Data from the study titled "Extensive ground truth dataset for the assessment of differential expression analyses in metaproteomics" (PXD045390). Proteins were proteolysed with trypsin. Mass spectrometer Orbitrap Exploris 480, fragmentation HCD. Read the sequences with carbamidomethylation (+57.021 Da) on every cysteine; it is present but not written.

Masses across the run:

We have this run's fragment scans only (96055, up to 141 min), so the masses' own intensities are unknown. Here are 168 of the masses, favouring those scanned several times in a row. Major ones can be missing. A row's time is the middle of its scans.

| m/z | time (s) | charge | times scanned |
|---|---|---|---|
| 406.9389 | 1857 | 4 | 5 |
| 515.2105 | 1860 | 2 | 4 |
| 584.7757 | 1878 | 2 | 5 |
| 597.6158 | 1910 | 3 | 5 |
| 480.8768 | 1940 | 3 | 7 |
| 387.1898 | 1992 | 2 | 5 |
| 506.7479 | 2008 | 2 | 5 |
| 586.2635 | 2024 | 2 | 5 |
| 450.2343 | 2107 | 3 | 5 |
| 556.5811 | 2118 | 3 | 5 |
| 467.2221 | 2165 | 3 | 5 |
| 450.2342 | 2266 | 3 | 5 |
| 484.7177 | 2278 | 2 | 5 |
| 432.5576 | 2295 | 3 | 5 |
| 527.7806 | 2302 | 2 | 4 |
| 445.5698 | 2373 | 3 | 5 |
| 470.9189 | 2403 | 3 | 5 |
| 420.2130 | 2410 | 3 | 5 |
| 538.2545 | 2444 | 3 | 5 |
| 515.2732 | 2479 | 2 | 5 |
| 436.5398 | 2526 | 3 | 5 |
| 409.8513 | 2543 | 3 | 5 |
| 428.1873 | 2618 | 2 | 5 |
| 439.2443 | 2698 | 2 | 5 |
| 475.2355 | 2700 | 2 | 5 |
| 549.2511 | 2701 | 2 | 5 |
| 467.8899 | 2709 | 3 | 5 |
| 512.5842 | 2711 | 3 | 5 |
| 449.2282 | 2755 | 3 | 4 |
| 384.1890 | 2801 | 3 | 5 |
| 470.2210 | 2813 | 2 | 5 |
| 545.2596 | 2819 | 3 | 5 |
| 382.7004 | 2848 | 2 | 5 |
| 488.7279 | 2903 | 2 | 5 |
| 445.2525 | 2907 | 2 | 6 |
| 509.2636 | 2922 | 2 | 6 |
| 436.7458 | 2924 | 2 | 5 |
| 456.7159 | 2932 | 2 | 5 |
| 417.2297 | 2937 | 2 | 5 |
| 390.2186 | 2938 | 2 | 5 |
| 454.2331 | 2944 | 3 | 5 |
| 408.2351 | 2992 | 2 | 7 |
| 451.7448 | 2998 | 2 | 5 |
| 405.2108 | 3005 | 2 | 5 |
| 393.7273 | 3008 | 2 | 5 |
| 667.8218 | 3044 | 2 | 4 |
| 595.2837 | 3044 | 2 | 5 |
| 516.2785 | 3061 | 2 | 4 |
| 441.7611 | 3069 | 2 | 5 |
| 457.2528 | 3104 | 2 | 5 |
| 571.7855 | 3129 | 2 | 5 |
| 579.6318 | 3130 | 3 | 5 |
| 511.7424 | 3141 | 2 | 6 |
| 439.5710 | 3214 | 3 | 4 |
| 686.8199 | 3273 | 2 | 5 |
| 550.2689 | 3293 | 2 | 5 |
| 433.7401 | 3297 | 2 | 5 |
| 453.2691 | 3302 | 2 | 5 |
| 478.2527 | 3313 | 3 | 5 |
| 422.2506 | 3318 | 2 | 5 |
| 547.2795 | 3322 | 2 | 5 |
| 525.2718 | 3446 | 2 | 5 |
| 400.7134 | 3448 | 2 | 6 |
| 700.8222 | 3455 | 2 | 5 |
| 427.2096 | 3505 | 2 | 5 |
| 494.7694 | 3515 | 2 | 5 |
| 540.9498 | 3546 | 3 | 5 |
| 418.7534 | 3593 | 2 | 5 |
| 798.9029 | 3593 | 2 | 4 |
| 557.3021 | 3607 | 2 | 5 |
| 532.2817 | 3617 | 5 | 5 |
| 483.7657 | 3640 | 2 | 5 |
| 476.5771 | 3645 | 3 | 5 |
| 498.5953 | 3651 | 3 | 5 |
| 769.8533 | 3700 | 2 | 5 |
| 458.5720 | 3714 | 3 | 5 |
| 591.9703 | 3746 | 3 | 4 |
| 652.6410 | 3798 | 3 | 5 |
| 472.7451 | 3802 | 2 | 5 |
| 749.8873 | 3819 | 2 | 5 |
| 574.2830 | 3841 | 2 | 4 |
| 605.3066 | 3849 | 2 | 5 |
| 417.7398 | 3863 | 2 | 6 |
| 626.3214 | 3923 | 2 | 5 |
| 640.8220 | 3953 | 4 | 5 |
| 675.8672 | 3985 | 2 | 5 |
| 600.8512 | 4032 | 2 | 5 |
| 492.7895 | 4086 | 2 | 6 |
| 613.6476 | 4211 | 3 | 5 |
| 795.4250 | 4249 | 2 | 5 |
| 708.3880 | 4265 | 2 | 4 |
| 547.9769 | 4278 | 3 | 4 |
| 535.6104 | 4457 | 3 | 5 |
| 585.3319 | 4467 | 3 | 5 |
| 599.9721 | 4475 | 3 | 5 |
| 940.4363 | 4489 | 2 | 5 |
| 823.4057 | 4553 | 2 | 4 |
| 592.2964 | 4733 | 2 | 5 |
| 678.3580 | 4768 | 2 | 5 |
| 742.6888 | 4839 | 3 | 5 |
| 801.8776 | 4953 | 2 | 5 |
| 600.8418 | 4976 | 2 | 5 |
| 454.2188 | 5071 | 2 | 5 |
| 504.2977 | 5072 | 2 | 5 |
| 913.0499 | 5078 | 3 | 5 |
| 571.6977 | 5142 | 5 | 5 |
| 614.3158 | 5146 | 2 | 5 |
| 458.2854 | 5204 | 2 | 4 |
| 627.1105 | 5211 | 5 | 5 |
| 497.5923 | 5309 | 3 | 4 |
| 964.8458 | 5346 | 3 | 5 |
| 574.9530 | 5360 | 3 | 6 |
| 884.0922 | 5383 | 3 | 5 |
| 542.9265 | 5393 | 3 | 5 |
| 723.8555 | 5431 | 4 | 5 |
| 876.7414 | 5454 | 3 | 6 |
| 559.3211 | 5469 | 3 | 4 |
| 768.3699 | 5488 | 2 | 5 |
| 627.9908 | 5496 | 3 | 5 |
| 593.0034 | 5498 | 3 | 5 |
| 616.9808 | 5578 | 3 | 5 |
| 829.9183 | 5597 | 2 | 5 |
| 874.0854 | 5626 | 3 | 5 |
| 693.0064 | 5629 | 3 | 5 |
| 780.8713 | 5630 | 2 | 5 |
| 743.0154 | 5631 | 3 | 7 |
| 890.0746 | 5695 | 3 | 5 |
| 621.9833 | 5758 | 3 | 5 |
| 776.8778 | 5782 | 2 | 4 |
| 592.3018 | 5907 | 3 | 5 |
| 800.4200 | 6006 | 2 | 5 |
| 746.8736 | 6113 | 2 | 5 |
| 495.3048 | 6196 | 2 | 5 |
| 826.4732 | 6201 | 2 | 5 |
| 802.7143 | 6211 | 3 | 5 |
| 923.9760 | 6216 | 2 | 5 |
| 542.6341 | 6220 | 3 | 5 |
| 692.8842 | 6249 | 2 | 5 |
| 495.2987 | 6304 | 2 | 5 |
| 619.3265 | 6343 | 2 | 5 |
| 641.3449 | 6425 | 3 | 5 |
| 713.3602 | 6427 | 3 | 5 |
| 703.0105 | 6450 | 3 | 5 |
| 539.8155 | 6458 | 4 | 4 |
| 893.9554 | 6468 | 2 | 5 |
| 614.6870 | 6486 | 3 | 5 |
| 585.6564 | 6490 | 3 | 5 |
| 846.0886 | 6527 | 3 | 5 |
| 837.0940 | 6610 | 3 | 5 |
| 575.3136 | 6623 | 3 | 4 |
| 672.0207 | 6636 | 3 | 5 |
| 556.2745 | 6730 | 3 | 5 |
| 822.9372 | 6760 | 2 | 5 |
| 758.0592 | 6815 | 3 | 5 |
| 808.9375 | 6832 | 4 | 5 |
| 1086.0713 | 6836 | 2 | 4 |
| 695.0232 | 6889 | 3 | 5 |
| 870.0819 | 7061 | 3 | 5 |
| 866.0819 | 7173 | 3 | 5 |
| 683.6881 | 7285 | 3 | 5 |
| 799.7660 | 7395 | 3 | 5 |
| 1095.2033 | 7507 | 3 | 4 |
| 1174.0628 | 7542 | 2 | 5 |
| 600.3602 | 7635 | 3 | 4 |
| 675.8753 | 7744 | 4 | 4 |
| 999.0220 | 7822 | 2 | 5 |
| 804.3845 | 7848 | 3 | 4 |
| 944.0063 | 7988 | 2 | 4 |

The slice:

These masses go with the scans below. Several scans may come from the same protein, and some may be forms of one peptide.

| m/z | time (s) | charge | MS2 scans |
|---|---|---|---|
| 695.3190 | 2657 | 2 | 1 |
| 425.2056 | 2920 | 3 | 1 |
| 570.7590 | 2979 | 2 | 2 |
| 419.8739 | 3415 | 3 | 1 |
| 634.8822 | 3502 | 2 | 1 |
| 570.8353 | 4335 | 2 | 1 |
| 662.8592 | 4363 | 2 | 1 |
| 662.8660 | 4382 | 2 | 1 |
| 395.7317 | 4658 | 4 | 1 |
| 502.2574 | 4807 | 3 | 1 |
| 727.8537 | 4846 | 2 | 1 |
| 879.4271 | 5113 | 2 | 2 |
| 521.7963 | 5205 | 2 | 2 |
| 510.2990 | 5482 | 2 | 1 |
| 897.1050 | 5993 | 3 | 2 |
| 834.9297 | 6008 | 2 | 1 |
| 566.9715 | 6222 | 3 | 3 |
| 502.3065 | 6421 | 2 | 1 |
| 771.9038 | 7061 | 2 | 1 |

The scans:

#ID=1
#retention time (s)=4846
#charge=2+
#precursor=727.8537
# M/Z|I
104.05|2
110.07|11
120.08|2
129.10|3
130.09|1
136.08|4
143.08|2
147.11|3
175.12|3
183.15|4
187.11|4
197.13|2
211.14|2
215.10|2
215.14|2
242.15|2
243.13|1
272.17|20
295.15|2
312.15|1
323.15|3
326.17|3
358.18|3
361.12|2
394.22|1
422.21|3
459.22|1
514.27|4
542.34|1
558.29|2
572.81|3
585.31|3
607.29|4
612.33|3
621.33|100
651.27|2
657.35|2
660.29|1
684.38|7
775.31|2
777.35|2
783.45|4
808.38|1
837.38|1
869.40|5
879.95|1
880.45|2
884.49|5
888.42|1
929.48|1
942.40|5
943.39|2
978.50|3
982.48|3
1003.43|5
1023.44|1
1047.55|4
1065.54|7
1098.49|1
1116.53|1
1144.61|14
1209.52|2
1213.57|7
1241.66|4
Candidate: AAVPIDIDSADDPR
Certainty: leaning
Ion assignments: 272.17 (y2), 1213.57 (y11), 1003.43 (y9), 607.29 (y11 2+), 175.12 (y1), 775.31 (y7), 143.08 (b2), 242.15 (b3), 660.29 (y6), 888.42 (y8), 1098.49 (y10-H2O), 1116.53 (y10)

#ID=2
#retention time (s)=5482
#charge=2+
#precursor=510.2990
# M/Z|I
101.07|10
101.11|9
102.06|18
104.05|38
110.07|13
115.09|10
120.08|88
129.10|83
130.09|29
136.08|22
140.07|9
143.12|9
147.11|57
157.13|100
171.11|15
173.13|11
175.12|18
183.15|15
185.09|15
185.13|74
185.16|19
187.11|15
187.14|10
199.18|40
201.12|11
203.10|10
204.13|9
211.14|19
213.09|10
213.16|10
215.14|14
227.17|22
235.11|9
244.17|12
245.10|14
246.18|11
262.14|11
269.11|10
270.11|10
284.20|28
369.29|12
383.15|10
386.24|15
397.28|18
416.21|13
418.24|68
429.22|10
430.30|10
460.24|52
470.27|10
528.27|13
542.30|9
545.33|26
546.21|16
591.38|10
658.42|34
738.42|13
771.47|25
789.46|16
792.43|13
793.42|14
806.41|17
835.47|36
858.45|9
Candidate: IAPM(ox)IALFK
Certainty: confident
Ion assignments: 157.13 (a2), 120.08 (imm(F)), 129.10 (y1-H2O), 185.13 (b2), 418.24 (y7 2+), 147.11 (y1), 104.05 (imm(M)), 835.47 (y7), 130.09 (y1-NH3), 771.47 (y7-CH4SO), 386.24 (y7-CH4SO 2+), 738.42 (y6), 591.38 (y5), 429.22 (b4), 542.30 (b5), 101.11 (imm(K))

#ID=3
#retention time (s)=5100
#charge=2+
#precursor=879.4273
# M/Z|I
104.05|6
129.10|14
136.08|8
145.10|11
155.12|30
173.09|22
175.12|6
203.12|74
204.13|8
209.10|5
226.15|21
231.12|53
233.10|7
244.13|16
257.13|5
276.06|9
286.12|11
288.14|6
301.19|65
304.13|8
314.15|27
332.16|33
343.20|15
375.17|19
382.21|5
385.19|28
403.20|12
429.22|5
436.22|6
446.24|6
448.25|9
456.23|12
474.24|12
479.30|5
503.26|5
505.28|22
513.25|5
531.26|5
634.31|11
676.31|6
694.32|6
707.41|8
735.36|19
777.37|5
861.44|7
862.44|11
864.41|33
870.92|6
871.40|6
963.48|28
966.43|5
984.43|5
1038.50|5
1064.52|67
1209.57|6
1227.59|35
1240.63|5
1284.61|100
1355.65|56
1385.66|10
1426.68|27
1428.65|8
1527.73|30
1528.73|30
Candidate: VMTAAGYTVETEGFPKG
Certainty: confident
Ion assignments: 1284.61 (y12), 203.12 (a2), 1064.52 (y10), 301.19 (y3), 1355.65 (y13), 231.12 (b2), 1227.59 (y11), 332.16 (b3), 864.41 (y8), 1528.73 (y15 13C), 1527.73 (y15), 963.48 (y9), 385.19 (b4-H2O), 1426.68 (y14), 314.15 (b3-H2O), 505.28 (y5), 173.09 (internal TA), 226.15 (internal PK), 735.36 (y7), 375.17 (internal MTAA), 244.13 (internal TAA), 403.20 (b4), 474.24 (b5), 456.23 (b5-H2O), 634.31 (y6), 145.10 (internal TA-CO), 286.12 (internal MTA-H2O), 448.25 (y4), 136.08 (imm(Y)), 304.13 (internal MTA), 204.13 (y2), 233.10 (internal MT), 676.31 (b7-H2O), 104.05 (imm(M)), 446.24 (a5), 694.32 (b7), 1209.57 (y11-H2O), 513.25 (b6-H2O), 531.26 (b6)

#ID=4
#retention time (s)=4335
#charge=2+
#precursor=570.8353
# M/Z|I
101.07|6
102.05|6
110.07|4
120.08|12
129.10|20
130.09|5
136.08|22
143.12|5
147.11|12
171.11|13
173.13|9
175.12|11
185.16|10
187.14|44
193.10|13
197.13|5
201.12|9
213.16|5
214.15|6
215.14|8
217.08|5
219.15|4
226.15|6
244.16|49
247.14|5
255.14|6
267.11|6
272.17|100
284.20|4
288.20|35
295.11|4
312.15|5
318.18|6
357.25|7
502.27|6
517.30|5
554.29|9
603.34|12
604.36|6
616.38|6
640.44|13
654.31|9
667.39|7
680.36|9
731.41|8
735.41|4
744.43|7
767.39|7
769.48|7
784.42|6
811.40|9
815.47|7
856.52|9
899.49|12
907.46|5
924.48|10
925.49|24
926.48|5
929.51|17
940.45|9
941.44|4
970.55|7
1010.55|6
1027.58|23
Candidate: IGNSEGIIIPK
Certainty: confident
Ion assignments: 244.16 (y2), 1027.58 (y10), 129.10 (y1-H2O), 640.44 (y6), 171.11 (b2), 147.11 (y1), 856.52 (y8), 654.31 (b7-NH3), 767.39 (b8-NH3), 769.48 (y7), 970.55 (y9), 357.25 (y3), 1010.55 (y10-NH3), 102.05 (imm(E)), 226.15 (y2-H2O), 784.42 (b8), 143.12 (a2), 130.09 (y1-NH3), 284.20 (internal GII)
Likely interfering peptide: VINAQALVTGR (2+, m/z 571.34): 175.12 (y1), 213.16 (b2), 616.38 (y6), 744.43 (y7), 815.47 (y8), 929.51 (y9)

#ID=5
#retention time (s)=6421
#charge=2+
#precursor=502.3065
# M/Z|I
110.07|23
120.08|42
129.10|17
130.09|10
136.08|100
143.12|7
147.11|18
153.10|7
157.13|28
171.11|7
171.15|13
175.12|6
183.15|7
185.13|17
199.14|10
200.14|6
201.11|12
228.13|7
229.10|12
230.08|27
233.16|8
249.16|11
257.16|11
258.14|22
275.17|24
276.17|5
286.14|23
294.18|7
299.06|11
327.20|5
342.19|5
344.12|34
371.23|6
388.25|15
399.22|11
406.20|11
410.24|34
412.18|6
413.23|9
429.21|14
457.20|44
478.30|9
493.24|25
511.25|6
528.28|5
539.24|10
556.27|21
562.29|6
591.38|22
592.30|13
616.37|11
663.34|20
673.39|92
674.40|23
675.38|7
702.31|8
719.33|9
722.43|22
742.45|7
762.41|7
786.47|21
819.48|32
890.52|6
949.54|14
Against scan 2, the neutral mass is about 15.98 Da lighter. Recurring here: scan 2's b2, y1 and y5. Shifted by that mass, divided by the ion's charge: that scan's b4 to 413.23, y6 to 722.43, y7 to 819.48, y7 2+ to 410.24.
Candidate: IAPMIALFK
Certainty: confident
Ion assignments: 120.08 (imm(F)), 410.24 (y7 2+), 819.48 (y7), 157.13 (a2), 722.43 (y6), 591.38 (y5), 147.11 (y1), 129.10 (y1-H2O), 185.13 (b2), 130.09 (y1-NH3), 413.23 (b4), 478.30 (y4), 294.18 (y2), 890.52 (y8), 276.17 (y2-H2O)
Likely interfering peptide: VVVSPLFVAVSGSSR (3+, m/z 501.96): 175.12 (y1), 199.14 (b2), 406.20 (y4), 493.24 (y5), 663.34 (y7), 742.45 (b7), 762.41 (y8)

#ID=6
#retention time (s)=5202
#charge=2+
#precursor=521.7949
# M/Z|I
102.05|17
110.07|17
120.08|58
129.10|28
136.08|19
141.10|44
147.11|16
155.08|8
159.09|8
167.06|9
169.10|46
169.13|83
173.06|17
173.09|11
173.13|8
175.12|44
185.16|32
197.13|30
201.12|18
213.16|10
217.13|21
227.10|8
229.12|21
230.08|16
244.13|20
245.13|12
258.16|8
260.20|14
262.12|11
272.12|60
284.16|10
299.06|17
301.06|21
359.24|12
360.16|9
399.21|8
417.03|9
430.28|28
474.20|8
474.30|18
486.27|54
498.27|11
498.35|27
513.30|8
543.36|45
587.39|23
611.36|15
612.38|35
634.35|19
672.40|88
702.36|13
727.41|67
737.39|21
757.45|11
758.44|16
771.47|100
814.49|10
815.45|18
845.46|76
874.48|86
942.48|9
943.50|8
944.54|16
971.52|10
Candidate: DGVVEIAAIR
Certainty: fairly confident
Ion assignments: 771.47 (y7), 672.40 (y6), 272.12 (b3), 543.36 (y5), 175.12 (y1), 430.28 (y4), 244.13 (a3), 102.05 (imm(E)), 173.06 (b2), 359.24 (y3)
Likely interfering peptide: APFDNPLIR (2+, m/z 521.79): 169.10 (b2), 612.38 (y5), 727.41 (y6), 874.48 (y7), 971.52 (y8)

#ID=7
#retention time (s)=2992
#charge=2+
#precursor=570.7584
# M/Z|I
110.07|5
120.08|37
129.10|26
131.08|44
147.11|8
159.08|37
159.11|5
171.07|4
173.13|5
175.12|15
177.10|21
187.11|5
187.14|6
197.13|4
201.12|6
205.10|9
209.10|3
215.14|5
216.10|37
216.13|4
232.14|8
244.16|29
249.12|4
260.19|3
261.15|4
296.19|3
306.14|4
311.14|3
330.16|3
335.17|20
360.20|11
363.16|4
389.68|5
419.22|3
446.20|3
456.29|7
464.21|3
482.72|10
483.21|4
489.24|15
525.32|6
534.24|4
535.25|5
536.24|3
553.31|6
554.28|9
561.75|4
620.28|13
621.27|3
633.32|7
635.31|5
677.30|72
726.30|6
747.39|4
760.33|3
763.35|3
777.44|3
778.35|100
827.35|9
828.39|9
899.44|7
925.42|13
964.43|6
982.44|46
Candidate: SAGFTGMEQGR
Certainty: confident
Ion assignments: 778.35 (y7), 677.30 (y6), 982.44 (y9), 131.08 (a2), 216.10 (b3), 120.08 (imm(F)), 159.08 (b2), 177.10 (internal GF-CO), 335.17 (a4), 489.24 (y4), 175.12 (y1), 925.42 (y8), 620.28 (y5), 360.20 (y3), 482.72 (y9-H2O 2+), 205.10 (internal GF), 232.14 (y2), 964.43 (y9-H2O), 389.68 (y7 2+), 483.21 (y9-NH3 2+), 363.16 (b4), 561.75 (p-H2O 2+), 249.12 (internal FT), 760.33 (y7-H2O), 446.20 (b5-H2O)

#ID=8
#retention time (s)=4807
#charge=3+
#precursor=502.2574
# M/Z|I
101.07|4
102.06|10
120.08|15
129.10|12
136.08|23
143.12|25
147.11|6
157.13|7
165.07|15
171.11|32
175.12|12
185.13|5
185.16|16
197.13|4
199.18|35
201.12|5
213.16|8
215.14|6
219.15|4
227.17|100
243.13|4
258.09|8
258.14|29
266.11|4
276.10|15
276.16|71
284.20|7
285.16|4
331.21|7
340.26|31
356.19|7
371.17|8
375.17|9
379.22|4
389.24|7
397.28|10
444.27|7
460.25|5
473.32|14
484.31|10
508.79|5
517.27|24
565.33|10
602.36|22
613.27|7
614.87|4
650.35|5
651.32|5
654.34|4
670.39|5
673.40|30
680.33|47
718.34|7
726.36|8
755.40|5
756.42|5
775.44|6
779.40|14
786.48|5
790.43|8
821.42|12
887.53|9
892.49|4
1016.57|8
Candidate: AVNAPCIVYGEVGR
Certainty: confident
Ion assignments: 680.33 (y6), 171.11 (b2), 143.12 (a2), 517.27 (y5), 136.08 (imm(Y)), 779.40 (y7), 175.12 (y1), 102.06 (imm(E)), 371.17 (internal PCI), 726.36 (b7), 613.27 (b6), 356.19 (b4), 331.21 (y3), 460.25 (y4), 892.49 (y8), 285.16 (b3)
Likely interfering peptide: M(ox)QVIETLAEGLKR (3+, m/z 501.94): 276.10 (b2), 375.17 (b3), 473.32 (y4), 602.36 (y5), 673.40 (y6), 718.34 (b6), 786.48 (y7), 887.53 (y8), 1016.57 (y9)

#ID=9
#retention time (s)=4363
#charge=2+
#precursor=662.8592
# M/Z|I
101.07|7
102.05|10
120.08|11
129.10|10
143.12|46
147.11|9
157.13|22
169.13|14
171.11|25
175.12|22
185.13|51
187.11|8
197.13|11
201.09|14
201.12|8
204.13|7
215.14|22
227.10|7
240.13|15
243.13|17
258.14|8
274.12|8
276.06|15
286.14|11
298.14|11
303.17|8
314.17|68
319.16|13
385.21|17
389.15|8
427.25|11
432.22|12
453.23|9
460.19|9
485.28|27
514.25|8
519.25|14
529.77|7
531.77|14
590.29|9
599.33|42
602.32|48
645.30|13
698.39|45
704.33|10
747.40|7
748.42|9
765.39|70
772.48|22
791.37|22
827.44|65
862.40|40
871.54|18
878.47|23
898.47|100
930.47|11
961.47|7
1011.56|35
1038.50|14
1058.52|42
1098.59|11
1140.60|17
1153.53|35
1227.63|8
Candidate: IAELAEVNPAAAR
Certainty: fairly confident
Ion assignments: 898.47 (y9), 314.17 (b3), 827.44 (y8), 185.13 (b2), 698.39 (y7), 599.33 (y6), 1011.56 (y10), 485.28 (y5), 175.12 (y1), 157.13 (a2), 385.21 (internal AELA), 1140.60 (y11), 240.13 (internal PAA), 427.25 (b4), 102.05 (imm(E))
Likely interfering peptide: VSAVGFGPSQPVASNASEAGR (3+, m/z 663.33): 187.11 (b2), 258.14 (b3), 432.22 (y4), 519.25 (y5), 590.29 (y6), 704.33 (y7), 791.37 (y8), 862.40 (y9), 930.47 (b10), 961.47 (y10), 1058.52 (y11)

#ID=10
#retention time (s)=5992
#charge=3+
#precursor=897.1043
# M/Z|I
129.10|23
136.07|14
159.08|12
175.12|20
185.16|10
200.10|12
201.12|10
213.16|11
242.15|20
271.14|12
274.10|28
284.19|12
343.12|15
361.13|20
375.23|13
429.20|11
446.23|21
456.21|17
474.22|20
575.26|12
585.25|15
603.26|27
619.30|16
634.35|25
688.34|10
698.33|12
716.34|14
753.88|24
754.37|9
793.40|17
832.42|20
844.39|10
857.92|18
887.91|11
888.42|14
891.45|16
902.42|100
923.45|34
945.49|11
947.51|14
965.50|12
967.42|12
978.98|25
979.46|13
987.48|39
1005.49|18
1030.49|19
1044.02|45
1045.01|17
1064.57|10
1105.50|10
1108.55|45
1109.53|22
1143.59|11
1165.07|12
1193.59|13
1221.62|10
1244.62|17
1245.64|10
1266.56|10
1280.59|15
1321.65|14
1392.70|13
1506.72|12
Candidate: TGDSLELQMENGGITLKPADEDLSR
Certainty: confident
Ion assignments: 902.42 (y8), 1108.55 (y20 2+), 1044.02 (y19 2+), 987.48 (y18 2+), 923.45 (y17 2+), 274.10 (b3), 603.26 (b6), 978.98 (y18-NH3 2+), 474.22 (b5), 175.12 (y1), 242.15 (internal LQ), 361.13 (b4), 1030.49 (y9), 857.92 (y16 2+), 1244.62 (y11), 456.21 (b5-H2O), 793.40 (y15 2+), 619.30 (y5), 343.12 (b4-H2O), 585.25 (b6-H2O), 716.34 (b7), 375.23 (y3), 575.26 (a6), 159.08 (b2), 698.33 (b7-H2O), 1165.07 (y21 2+), 1143.59 (y10), 844.39 (b8), 201.12 (internal SL)
Likely interfering peptide: AQAMAGAEVMTVPAAFTK (2+, m/z 897.45): 200.10 (b2), 271.14 (b3), 634.35 (y6), 1064.57 (y10), 1392.70 (y14)

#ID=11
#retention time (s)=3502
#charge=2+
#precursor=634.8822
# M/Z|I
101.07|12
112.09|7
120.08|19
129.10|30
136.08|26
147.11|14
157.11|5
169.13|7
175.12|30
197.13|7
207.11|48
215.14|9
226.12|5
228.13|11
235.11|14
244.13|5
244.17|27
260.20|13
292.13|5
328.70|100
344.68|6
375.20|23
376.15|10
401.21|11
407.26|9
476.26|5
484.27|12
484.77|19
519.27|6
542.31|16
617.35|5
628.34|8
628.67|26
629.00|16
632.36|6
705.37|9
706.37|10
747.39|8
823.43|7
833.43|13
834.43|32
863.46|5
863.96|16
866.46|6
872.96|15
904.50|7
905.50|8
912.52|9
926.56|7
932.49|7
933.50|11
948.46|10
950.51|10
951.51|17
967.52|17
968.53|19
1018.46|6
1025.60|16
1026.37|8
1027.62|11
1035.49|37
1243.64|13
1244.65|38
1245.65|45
Candidate: KIGNSEGIIIPK
Certainty: tentative
Ion assignments: 129.10 (y1-H2O), 244.17 (y2), 1025.60 (b10), 147.11 (y1), 912.52 (b9)
Likely interfering peptide: RVGGATYQVPVDVRPER (3+, m/z 633.68): 175.12 (y1), 401.21 (y3), 542.31 (b6), 705.37 (b7), 833.43 (b8), 932.49 (b9), 1243.64 (b12)

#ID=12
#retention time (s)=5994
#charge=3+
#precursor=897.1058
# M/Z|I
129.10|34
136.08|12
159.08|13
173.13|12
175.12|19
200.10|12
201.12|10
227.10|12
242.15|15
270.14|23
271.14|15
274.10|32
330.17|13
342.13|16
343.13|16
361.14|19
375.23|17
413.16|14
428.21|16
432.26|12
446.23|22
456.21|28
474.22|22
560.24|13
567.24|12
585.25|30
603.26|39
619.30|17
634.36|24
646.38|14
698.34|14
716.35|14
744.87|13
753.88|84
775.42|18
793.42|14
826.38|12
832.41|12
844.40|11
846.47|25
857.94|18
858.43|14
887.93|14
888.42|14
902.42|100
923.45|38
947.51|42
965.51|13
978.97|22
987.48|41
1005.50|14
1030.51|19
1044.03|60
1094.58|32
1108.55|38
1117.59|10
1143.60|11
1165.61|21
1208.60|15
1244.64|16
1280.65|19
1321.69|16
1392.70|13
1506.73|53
The same precursor as scan 10 and at about the same time. Recurring here: scan 10's y10, y11, y15 2+, y16 2+, y17 2+, y18 2+, y19 2+ and y20 2+.
Candidate: TGDSLELQMENGGITLKPADEDLSR
Certainty: confident
Ion assignments: 902.42 (y8), 1044.03 (y19 2+), 987.48 (y18 2+), 603.26 (b6), 923.45 (y17 2+), 1108.55 (y20 2+), 274.10 (b3), 585.25 (b6-H2O), 456.21 (b5-H2O), 446.23 (a5), 474.22 (b5), 978.97 (y18-NH3 2+), 1030.51 (y9), 175.12 (y1), 361.14 (b4), 857.94 (y16 2+), 375.23 (y3), 619.30 (y5), 1244.64 (y11), 343.13 (b4-H2O), 1208.60 (y22 2+), 242.15 (internal LQ), 716.35 (b7), 413.16 (internal PADE), 793.42 (y15 2+), 698.34 (b7-H2O), 330.17 (internal SLE), 159.08 (b2), 173.13 (internal SL-CO), 1143.60 (y10), 844.40 (b8), 201.12 (internal SL)
Likely interfering peptide: AQAMAGAEVMTVPAAFTK (2+, m/z 897.45): 200.10 (b2), 271.14 (b3), 634.36 (y6), 965.51 (y9), 1321.69 (y13)

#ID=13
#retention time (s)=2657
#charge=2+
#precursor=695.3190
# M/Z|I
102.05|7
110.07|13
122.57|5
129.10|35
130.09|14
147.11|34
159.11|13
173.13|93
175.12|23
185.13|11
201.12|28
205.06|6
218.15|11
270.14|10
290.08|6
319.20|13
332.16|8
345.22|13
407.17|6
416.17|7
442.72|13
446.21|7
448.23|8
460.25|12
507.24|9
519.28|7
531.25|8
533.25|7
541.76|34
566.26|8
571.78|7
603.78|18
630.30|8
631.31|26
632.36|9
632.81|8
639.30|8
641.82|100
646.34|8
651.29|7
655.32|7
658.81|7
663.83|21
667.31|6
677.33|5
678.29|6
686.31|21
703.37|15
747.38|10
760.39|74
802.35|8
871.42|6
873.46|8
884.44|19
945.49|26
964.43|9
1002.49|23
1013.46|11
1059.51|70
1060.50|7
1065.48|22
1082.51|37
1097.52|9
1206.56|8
Candidate: no confident match
A peptide near this m/z would explain some peaks: LAM(ox)GGGQGGSVDAVR (2+, m/z 695.84): 175.12 (y1), 185.13 (b2), 332.16 (b3), 345.22 (y3), 446.21 (b5), 460.25 (y4), 1059.51 (y12)

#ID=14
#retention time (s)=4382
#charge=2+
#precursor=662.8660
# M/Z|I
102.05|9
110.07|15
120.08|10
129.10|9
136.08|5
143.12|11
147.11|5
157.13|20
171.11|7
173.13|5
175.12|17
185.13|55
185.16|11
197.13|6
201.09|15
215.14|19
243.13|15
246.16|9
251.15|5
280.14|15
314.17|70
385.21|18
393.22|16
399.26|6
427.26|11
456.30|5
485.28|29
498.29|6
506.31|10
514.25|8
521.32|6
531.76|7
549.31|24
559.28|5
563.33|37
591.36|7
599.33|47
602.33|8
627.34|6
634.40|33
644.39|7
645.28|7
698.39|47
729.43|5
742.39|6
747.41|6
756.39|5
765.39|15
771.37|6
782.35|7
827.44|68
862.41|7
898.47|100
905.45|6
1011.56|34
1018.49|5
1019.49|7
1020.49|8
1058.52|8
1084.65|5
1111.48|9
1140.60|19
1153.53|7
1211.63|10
Same precursor as scan 9 and at about the same time. Shared peaks include that scan's y1, y5, y6, y7, y8, y9, y10 and y11.
Candidate: IAELAEVNPAAAR
Certainty: confident
Ion assignments: 898.47 (y9), 314.17 (b3), 827.44 (y8), 185.13 (b2), 698.39 (y7), 599.33 (y6), 1011.56 (y10), 485.28 (y5), 157.13 (a2), 1140.60 (y11), 215.14 (internal EL-CO), 385.21 (internal AELA), 175.12 (y1), 201.09 (internal AE), 243.13 (internal EL), 427.26 (b4), 1211.63 (y12), 102.05 (imm(E)), 246.16 (y2), 627.34 (b6), 399.26 (a4), 498.29 (b5)

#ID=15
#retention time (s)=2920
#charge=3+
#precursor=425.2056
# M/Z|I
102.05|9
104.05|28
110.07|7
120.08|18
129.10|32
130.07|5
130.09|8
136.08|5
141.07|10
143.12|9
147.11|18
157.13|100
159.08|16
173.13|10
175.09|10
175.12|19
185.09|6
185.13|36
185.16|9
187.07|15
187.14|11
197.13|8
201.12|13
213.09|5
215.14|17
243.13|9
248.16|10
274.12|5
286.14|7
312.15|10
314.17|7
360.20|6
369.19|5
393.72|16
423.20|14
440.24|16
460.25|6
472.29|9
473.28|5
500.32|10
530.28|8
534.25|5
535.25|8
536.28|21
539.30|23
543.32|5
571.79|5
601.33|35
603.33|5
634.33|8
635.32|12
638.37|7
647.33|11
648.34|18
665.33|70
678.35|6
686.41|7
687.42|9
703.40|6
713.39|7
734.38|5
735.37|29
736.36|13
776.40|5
Candidate: MAEIGHAELM(ox)R
Certainty: leaning
Ion assignments: 104.05 (imm(M)), 175.12 (y1), 635.32 (y5), 175.09 (a2), 102.05 (imm(E)), 110.07 (imm(H)), 571.79 (y10 2+)

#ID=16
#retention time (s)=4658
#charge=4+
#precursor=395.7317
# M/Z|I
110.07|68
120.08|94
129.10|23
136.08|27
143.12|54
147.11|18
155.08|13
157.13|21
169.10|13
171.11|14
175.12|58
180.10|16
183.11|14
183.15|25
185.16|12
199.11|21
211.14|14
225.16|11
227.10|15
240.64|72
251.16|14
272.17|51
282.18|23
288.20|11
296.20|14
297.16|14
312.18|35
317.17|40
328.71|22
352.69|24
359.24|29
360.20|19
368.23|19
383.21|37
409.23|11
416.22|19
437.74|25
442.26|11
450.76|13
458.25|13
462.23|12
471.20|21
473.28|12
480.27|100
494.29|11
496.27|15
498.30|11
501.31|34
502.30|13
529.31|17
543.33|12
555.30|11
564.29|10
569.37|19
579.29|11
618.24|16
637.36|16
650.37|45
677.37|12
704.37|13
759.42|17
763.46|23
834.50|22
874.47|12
Candidate: LPEGLVHAIGLPAHR
Certainty: confident
Ion assignments: 480.27 (y4), 240.64 (y4 2+), 110.07 (imm(H)), 175.12 (y1), 650.37 (y6), 383.21 (y3), 312.18 (y2), 183.15 (a2), 282.18 (internal LPA), 763.46 (y7), 834.50 (y8), 496.27 (internal PEGLV), 211.14 (b2), 409.23 (b8 2+), 494.29 (b10 2+)

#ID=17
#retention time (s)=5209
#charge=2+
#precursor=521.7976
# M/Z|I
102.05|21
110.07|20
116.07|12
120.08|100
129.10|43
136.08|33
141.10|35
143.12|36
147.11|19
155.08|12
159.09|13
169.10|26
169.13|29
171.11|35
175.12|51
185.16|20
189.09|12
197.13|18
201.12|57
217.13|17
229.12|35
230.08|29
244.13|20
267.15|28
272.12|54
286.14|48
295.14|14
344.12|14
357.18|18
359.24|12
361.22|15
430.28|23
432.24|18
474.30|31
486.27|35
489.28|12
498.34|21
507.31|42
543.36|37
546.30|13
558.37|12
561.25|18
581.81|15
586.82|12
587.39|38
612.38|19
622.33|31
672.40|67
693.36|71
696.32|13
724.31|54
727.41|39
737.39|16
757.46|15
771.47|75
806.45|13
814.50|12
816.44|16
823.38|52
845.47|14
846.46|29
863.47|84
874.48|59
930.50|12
The same precursor as scan 6 and at about the same time. Shared peaks include scan 6's b3, y1, y3, y4, y5, y6 and y7.
Candidate: DGVVEIAAIR
Certainty: confident
Ion assignments: 771.47 (y7), 672.40 (y6), 272.12 (b3), 175.12 (y1), 543.36 (y5), 430.28 (y4), 102.05 (imm(E)), 244.13 (a3), 737.39 (b8-H2O), 359.24 (y3)

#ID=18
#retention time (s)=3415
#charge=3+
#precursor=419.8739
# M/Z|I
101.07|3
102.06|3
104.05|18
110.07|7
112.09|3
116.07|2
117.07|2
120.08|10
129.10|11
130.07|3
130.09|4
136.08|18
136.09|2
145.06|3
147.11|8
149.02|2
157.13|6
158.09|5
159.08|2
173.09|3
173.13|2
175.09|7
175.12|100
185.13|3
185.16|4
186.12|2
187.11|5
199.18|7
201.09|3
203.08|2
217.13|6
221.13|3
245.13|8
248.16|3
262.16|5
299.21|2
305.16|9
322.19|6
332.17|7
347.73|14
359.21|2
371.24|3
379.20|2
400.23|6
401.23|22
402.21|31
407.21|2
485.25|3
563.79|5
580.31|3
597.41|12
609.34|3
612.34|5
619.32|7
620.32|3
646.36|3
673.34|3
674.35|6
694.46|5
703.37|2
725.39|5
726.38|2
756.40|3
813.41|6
Candidate: MAEIGHAELMR
Certainty: confident
Ion assignments: 175.12 (y1), 402.21 (y3-NH3), 401.23 (y3-H2O), 104.05 (imm(M)), 619.32 (y5), 110.07 (imm(H)), 175.09 (a2), 813.41 (y7), 158.09 (y1-NH3), 563.79 (y10 2+), 201.09 (internal AE), 102.06 (imm(E)), 112.09 (imm(R-NH3)), 173.09 (internal AE-CO), 756.40 (y6), 407.21 (y7 2+), 203.08 (b2)

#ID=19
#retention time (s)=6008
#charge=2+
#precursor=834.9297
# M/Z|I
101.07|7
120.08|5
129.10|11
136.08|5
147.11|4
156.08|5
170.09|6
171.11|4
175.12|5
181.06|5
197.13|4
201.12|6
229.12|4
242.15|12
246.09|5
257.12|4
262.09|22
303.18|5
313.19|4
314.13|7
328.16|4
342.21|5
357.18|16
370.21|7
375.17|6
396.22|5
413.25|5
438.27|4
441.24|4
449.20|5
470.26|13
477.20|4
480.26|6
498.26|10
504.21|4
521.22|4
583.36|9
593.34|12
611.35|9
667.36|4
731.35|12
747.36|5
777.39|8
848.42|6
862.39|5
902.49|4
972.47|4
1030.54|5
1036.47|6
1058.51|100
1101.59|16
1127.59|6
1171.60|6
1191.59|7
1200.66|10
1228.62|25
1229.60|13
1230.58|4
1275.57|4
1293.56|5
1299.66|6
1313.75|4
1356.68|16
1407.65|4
Candidate: GALAGAGLPVDDLTDAGR
Certainty: confident
Ion assignments: 1058.51 (y10), 1228.62 (y12), 1356.68 (y14), 242.15 (b3), 593.34 (b8-H2O), 498.26 (b7), 583.36 (a8), 611.35 (b8), 101.07 (a2), 370.21 (b5), 1171.60 (y11), 480.26 (b7-H2O), 201.12 (internal DL-CO), 1299.66 (y13), 747.36 (y7), 862.39 (y8), 175.12 (y1), 413.25 (a6), 303.18 (y3), 342.21 (a5), 441.24 (b6), 197.13 (internal PV), 229.12 (internal DL), 313.19 (b4), 257.12 (internal AGAG), 171.11 (internal GL)
Likely interfering peptide: NM(ox)IEQSSMPIFM(ox)AH (2+, m/z 834.36): 156.08 (y1), 262.09 (b2), 375.17 (b3), 504.21 (b4), 521.22 (y4), 731.35 (y6), 1036.47 (y9), 1293.56 (y11)

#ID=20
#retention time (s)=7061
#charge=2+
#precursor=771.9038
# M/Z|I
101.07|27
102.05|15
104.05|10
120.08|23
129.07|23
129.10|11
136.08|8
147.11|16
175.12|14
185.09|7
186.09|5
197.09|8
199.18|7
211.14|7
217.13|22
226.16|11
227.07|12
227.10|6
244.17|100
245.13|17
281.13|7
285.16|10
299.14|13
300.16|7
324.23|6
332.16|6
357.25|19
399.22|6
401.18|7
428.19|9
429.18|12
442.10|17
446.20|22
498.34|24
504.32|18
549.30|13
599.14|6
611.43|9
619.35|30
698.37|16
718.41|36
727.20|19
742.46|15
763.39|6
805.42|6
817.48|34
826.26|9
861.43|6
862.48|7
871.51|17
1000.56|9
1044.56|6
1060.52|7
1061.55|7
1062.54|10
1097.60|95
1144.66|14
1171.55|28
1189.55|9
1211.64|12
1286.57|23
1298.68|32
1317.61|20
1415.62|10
Candidate: FPSNPEEMLPILR
Certainty: confident
Ion assignments: 1097.60 (y9), 1298.68 (y11), 498.34 (y4), 120.08 (imm(F)), 446.20 (b4), 217.13 (a2), 245.13 (b2), 871.51 (y7), 698.37 (y12 2+), 742.46 (y6), 102.05 (imm(E)), 175.12 (y1), 549.30 (y9 2+), 299.14 (internal PSN), 1211.64 (y10), 429.18 (b4-NH3), 104.05 (imm(M)), 1000.56 (y8), 428.19 (b4-H2O), 611.43 (y5), 281.13 (internal PSN-H2O), 332.16 (b3), 763.39 (p-NH3 2+), 324.23 (internal LPI)

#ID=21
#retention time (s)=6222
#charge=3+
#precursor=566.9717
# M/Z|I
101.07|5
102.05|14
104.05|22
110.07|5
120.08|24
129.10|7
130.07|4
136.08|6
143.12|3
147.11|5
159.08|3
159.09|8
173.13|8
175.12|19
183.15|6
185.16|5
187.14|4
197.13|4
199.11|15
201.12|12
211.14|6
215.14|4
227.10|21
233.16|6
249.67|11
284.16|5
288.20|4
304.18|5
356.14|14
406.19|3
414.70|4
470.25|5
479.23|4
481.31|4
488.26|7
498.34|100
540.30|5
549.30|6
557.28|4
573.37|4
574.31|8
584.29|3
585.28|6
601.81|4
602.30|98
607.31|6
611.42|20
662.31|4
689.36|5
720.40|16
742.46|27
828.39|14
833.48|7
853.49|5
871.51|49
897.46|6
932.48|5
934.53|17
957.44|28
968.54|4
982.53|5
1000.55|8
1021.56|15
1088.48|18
Relative to scan 20, this peptide measures about 156.10 Da heavier. Shared peaks include that scan's y1, y4, y5, y6, y7, y8 and y9 2+. Moved by the same mass: that scan's b3 to 488.26 (b4 here), b4 to 602.30 (b5 here).
Candidate: RFPSNPEEMLPILR
Certainty: confident
Ion assignments: 498.34 (y4), 602.30 (b5), 871.51 (y7), 957.44 (b8), 742.46 (y6), 120.08 (imm(F)), 104.05 (imm(M)), 227.10 (internal PE), 611.42 (y5), 175.12 (y1), 1088.48 (b9), 199.11 (internal PE-CO), 102.05 (imm(E)), 356.14 (internal PEE), 828.39 (b7), 249.67 (y4 2+), 1000.55 (y8), 574.31 (a5), 488.26 (b4), 183.15 (internal LP-CO), 549.30 (y9 2+), 585.28 (b5-NH3), 211.14 (internal LP), 853.49 (y7-H2O), 540.30 (y9-H2O 2+), 470.25 (b4-H2O), 982.53 (y8-H2O), 689.36 (y12-H2O 2+), 304.18 (b2), 479.23 (b8 2+), 481.31 (y4-NH3), 288.20 (y2), 414.70 (b7 2+), 584.29 (b5-H2O), 406.19 (b7-NH3 2+)
Likely interfering peptide: ISTLLDMTLK (2+, m/z 567.83): 147.11 (y1), 201.12 (b2), 607.31 (y5), 833.48 (y7), 934.53 (y8), 1021.56 (y9)

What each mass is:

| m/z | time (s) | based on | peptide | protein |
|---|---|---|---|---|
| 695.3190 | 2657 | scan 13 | unassigned | - |
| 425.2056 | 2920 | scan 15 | MAEIGHAELM(ox)R (uncertain) | mocC, if the peptide is right |
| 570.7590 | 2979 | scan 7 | SAGFTGMEQGR | mocC |
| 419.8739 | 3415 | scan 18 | MAEIGHAELMR | mocC |
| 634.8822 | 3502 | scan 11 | KIGNSEGIIIPK (only a guess) | SpoVT/AbrB family transcriptional regulatory protein (Q1MIV3), if the peptide is right |
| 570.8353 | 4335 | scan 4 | IGNSEGIIIPK | SpoVT/AbrB family transcriptional regulatory protein (Q1MIV3) |
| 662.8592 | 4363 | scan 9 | IAELAEVNPAAAR | Type II toxin-antitoxin system RelE/ParE family toxin (Q1M8G1) |
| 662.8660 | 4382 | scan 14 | IAELAEVNPAAAR | Type II toxin-antitoxin system RelE/ParE family toxin (Q1M8G1) |
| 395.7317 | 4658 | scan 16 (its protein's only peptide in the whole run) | LPEGLVHAIGLPAHR | Exonuclease (Q1M5L2) (rests on one peptide) |
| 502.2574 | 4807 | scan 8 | AVNAPCIVYGEVGR | mocC |
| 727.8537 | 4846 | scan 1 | AAVPIDIDSADDPR (uncertain) | - |
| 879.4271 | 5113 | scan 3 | VMTAAGYTVETEGFPKG | mocC |
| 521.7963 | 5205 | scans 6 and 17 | DGVVEIAAIR | Type II toxin-antitoxin system RelE/ParE family toxin (Q1M8G1) |
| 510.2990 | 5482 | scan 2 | IAPM(ox)IALFK | mocC |
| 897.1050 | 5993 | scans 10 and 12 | TGDSLELQMENGGITLKPADEDLSR | SpoVT/AbrB family transcriptional regulatory protein (Q1MIV3) |
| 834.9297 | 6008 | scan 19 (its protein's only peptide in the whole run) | GALAGAGLPVDDLTDAGR | Acetyltransferase (Q1MF99) (rests on one peptide) |
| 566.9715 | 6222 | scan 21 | RFPSNPEEMLPILR | mocC |
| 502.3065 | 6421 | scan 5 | IAPMIALFK | mocC |
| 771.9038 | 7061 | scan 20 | FPSNPEEMLPILR | mocC |

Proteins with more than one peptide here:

- Scans 2, 3, 5, 7, 8, 18, 20 and 21: 7 peptides of Rhizopine catabolism protein (mocC, Q1MJ72, Rhizobium johnstonii). These scans cover residues 37-61, 88-110 and 280-307 of its 307 residues. Scan 15 may belong here too.
- Scans 4, 10 and 12: 2 peptides of SpoVT/AbrB family transcriptional regulatory protein (RL1612, Q1MIV3, Rhizobium johnstonii). These scans cover residues 8-18 and 28-52 of its 73 residues. Scan 11 may belong here too.
- Scans 6, 9, 14 and 17: 2 peptides of Type II toxin-antitoxin system RelE/ParE family toxin (pRL90281, Q1M8G1, Rhizobium johnstonii). These scans cover residues 18-30 and 74-83 of its 111 residues.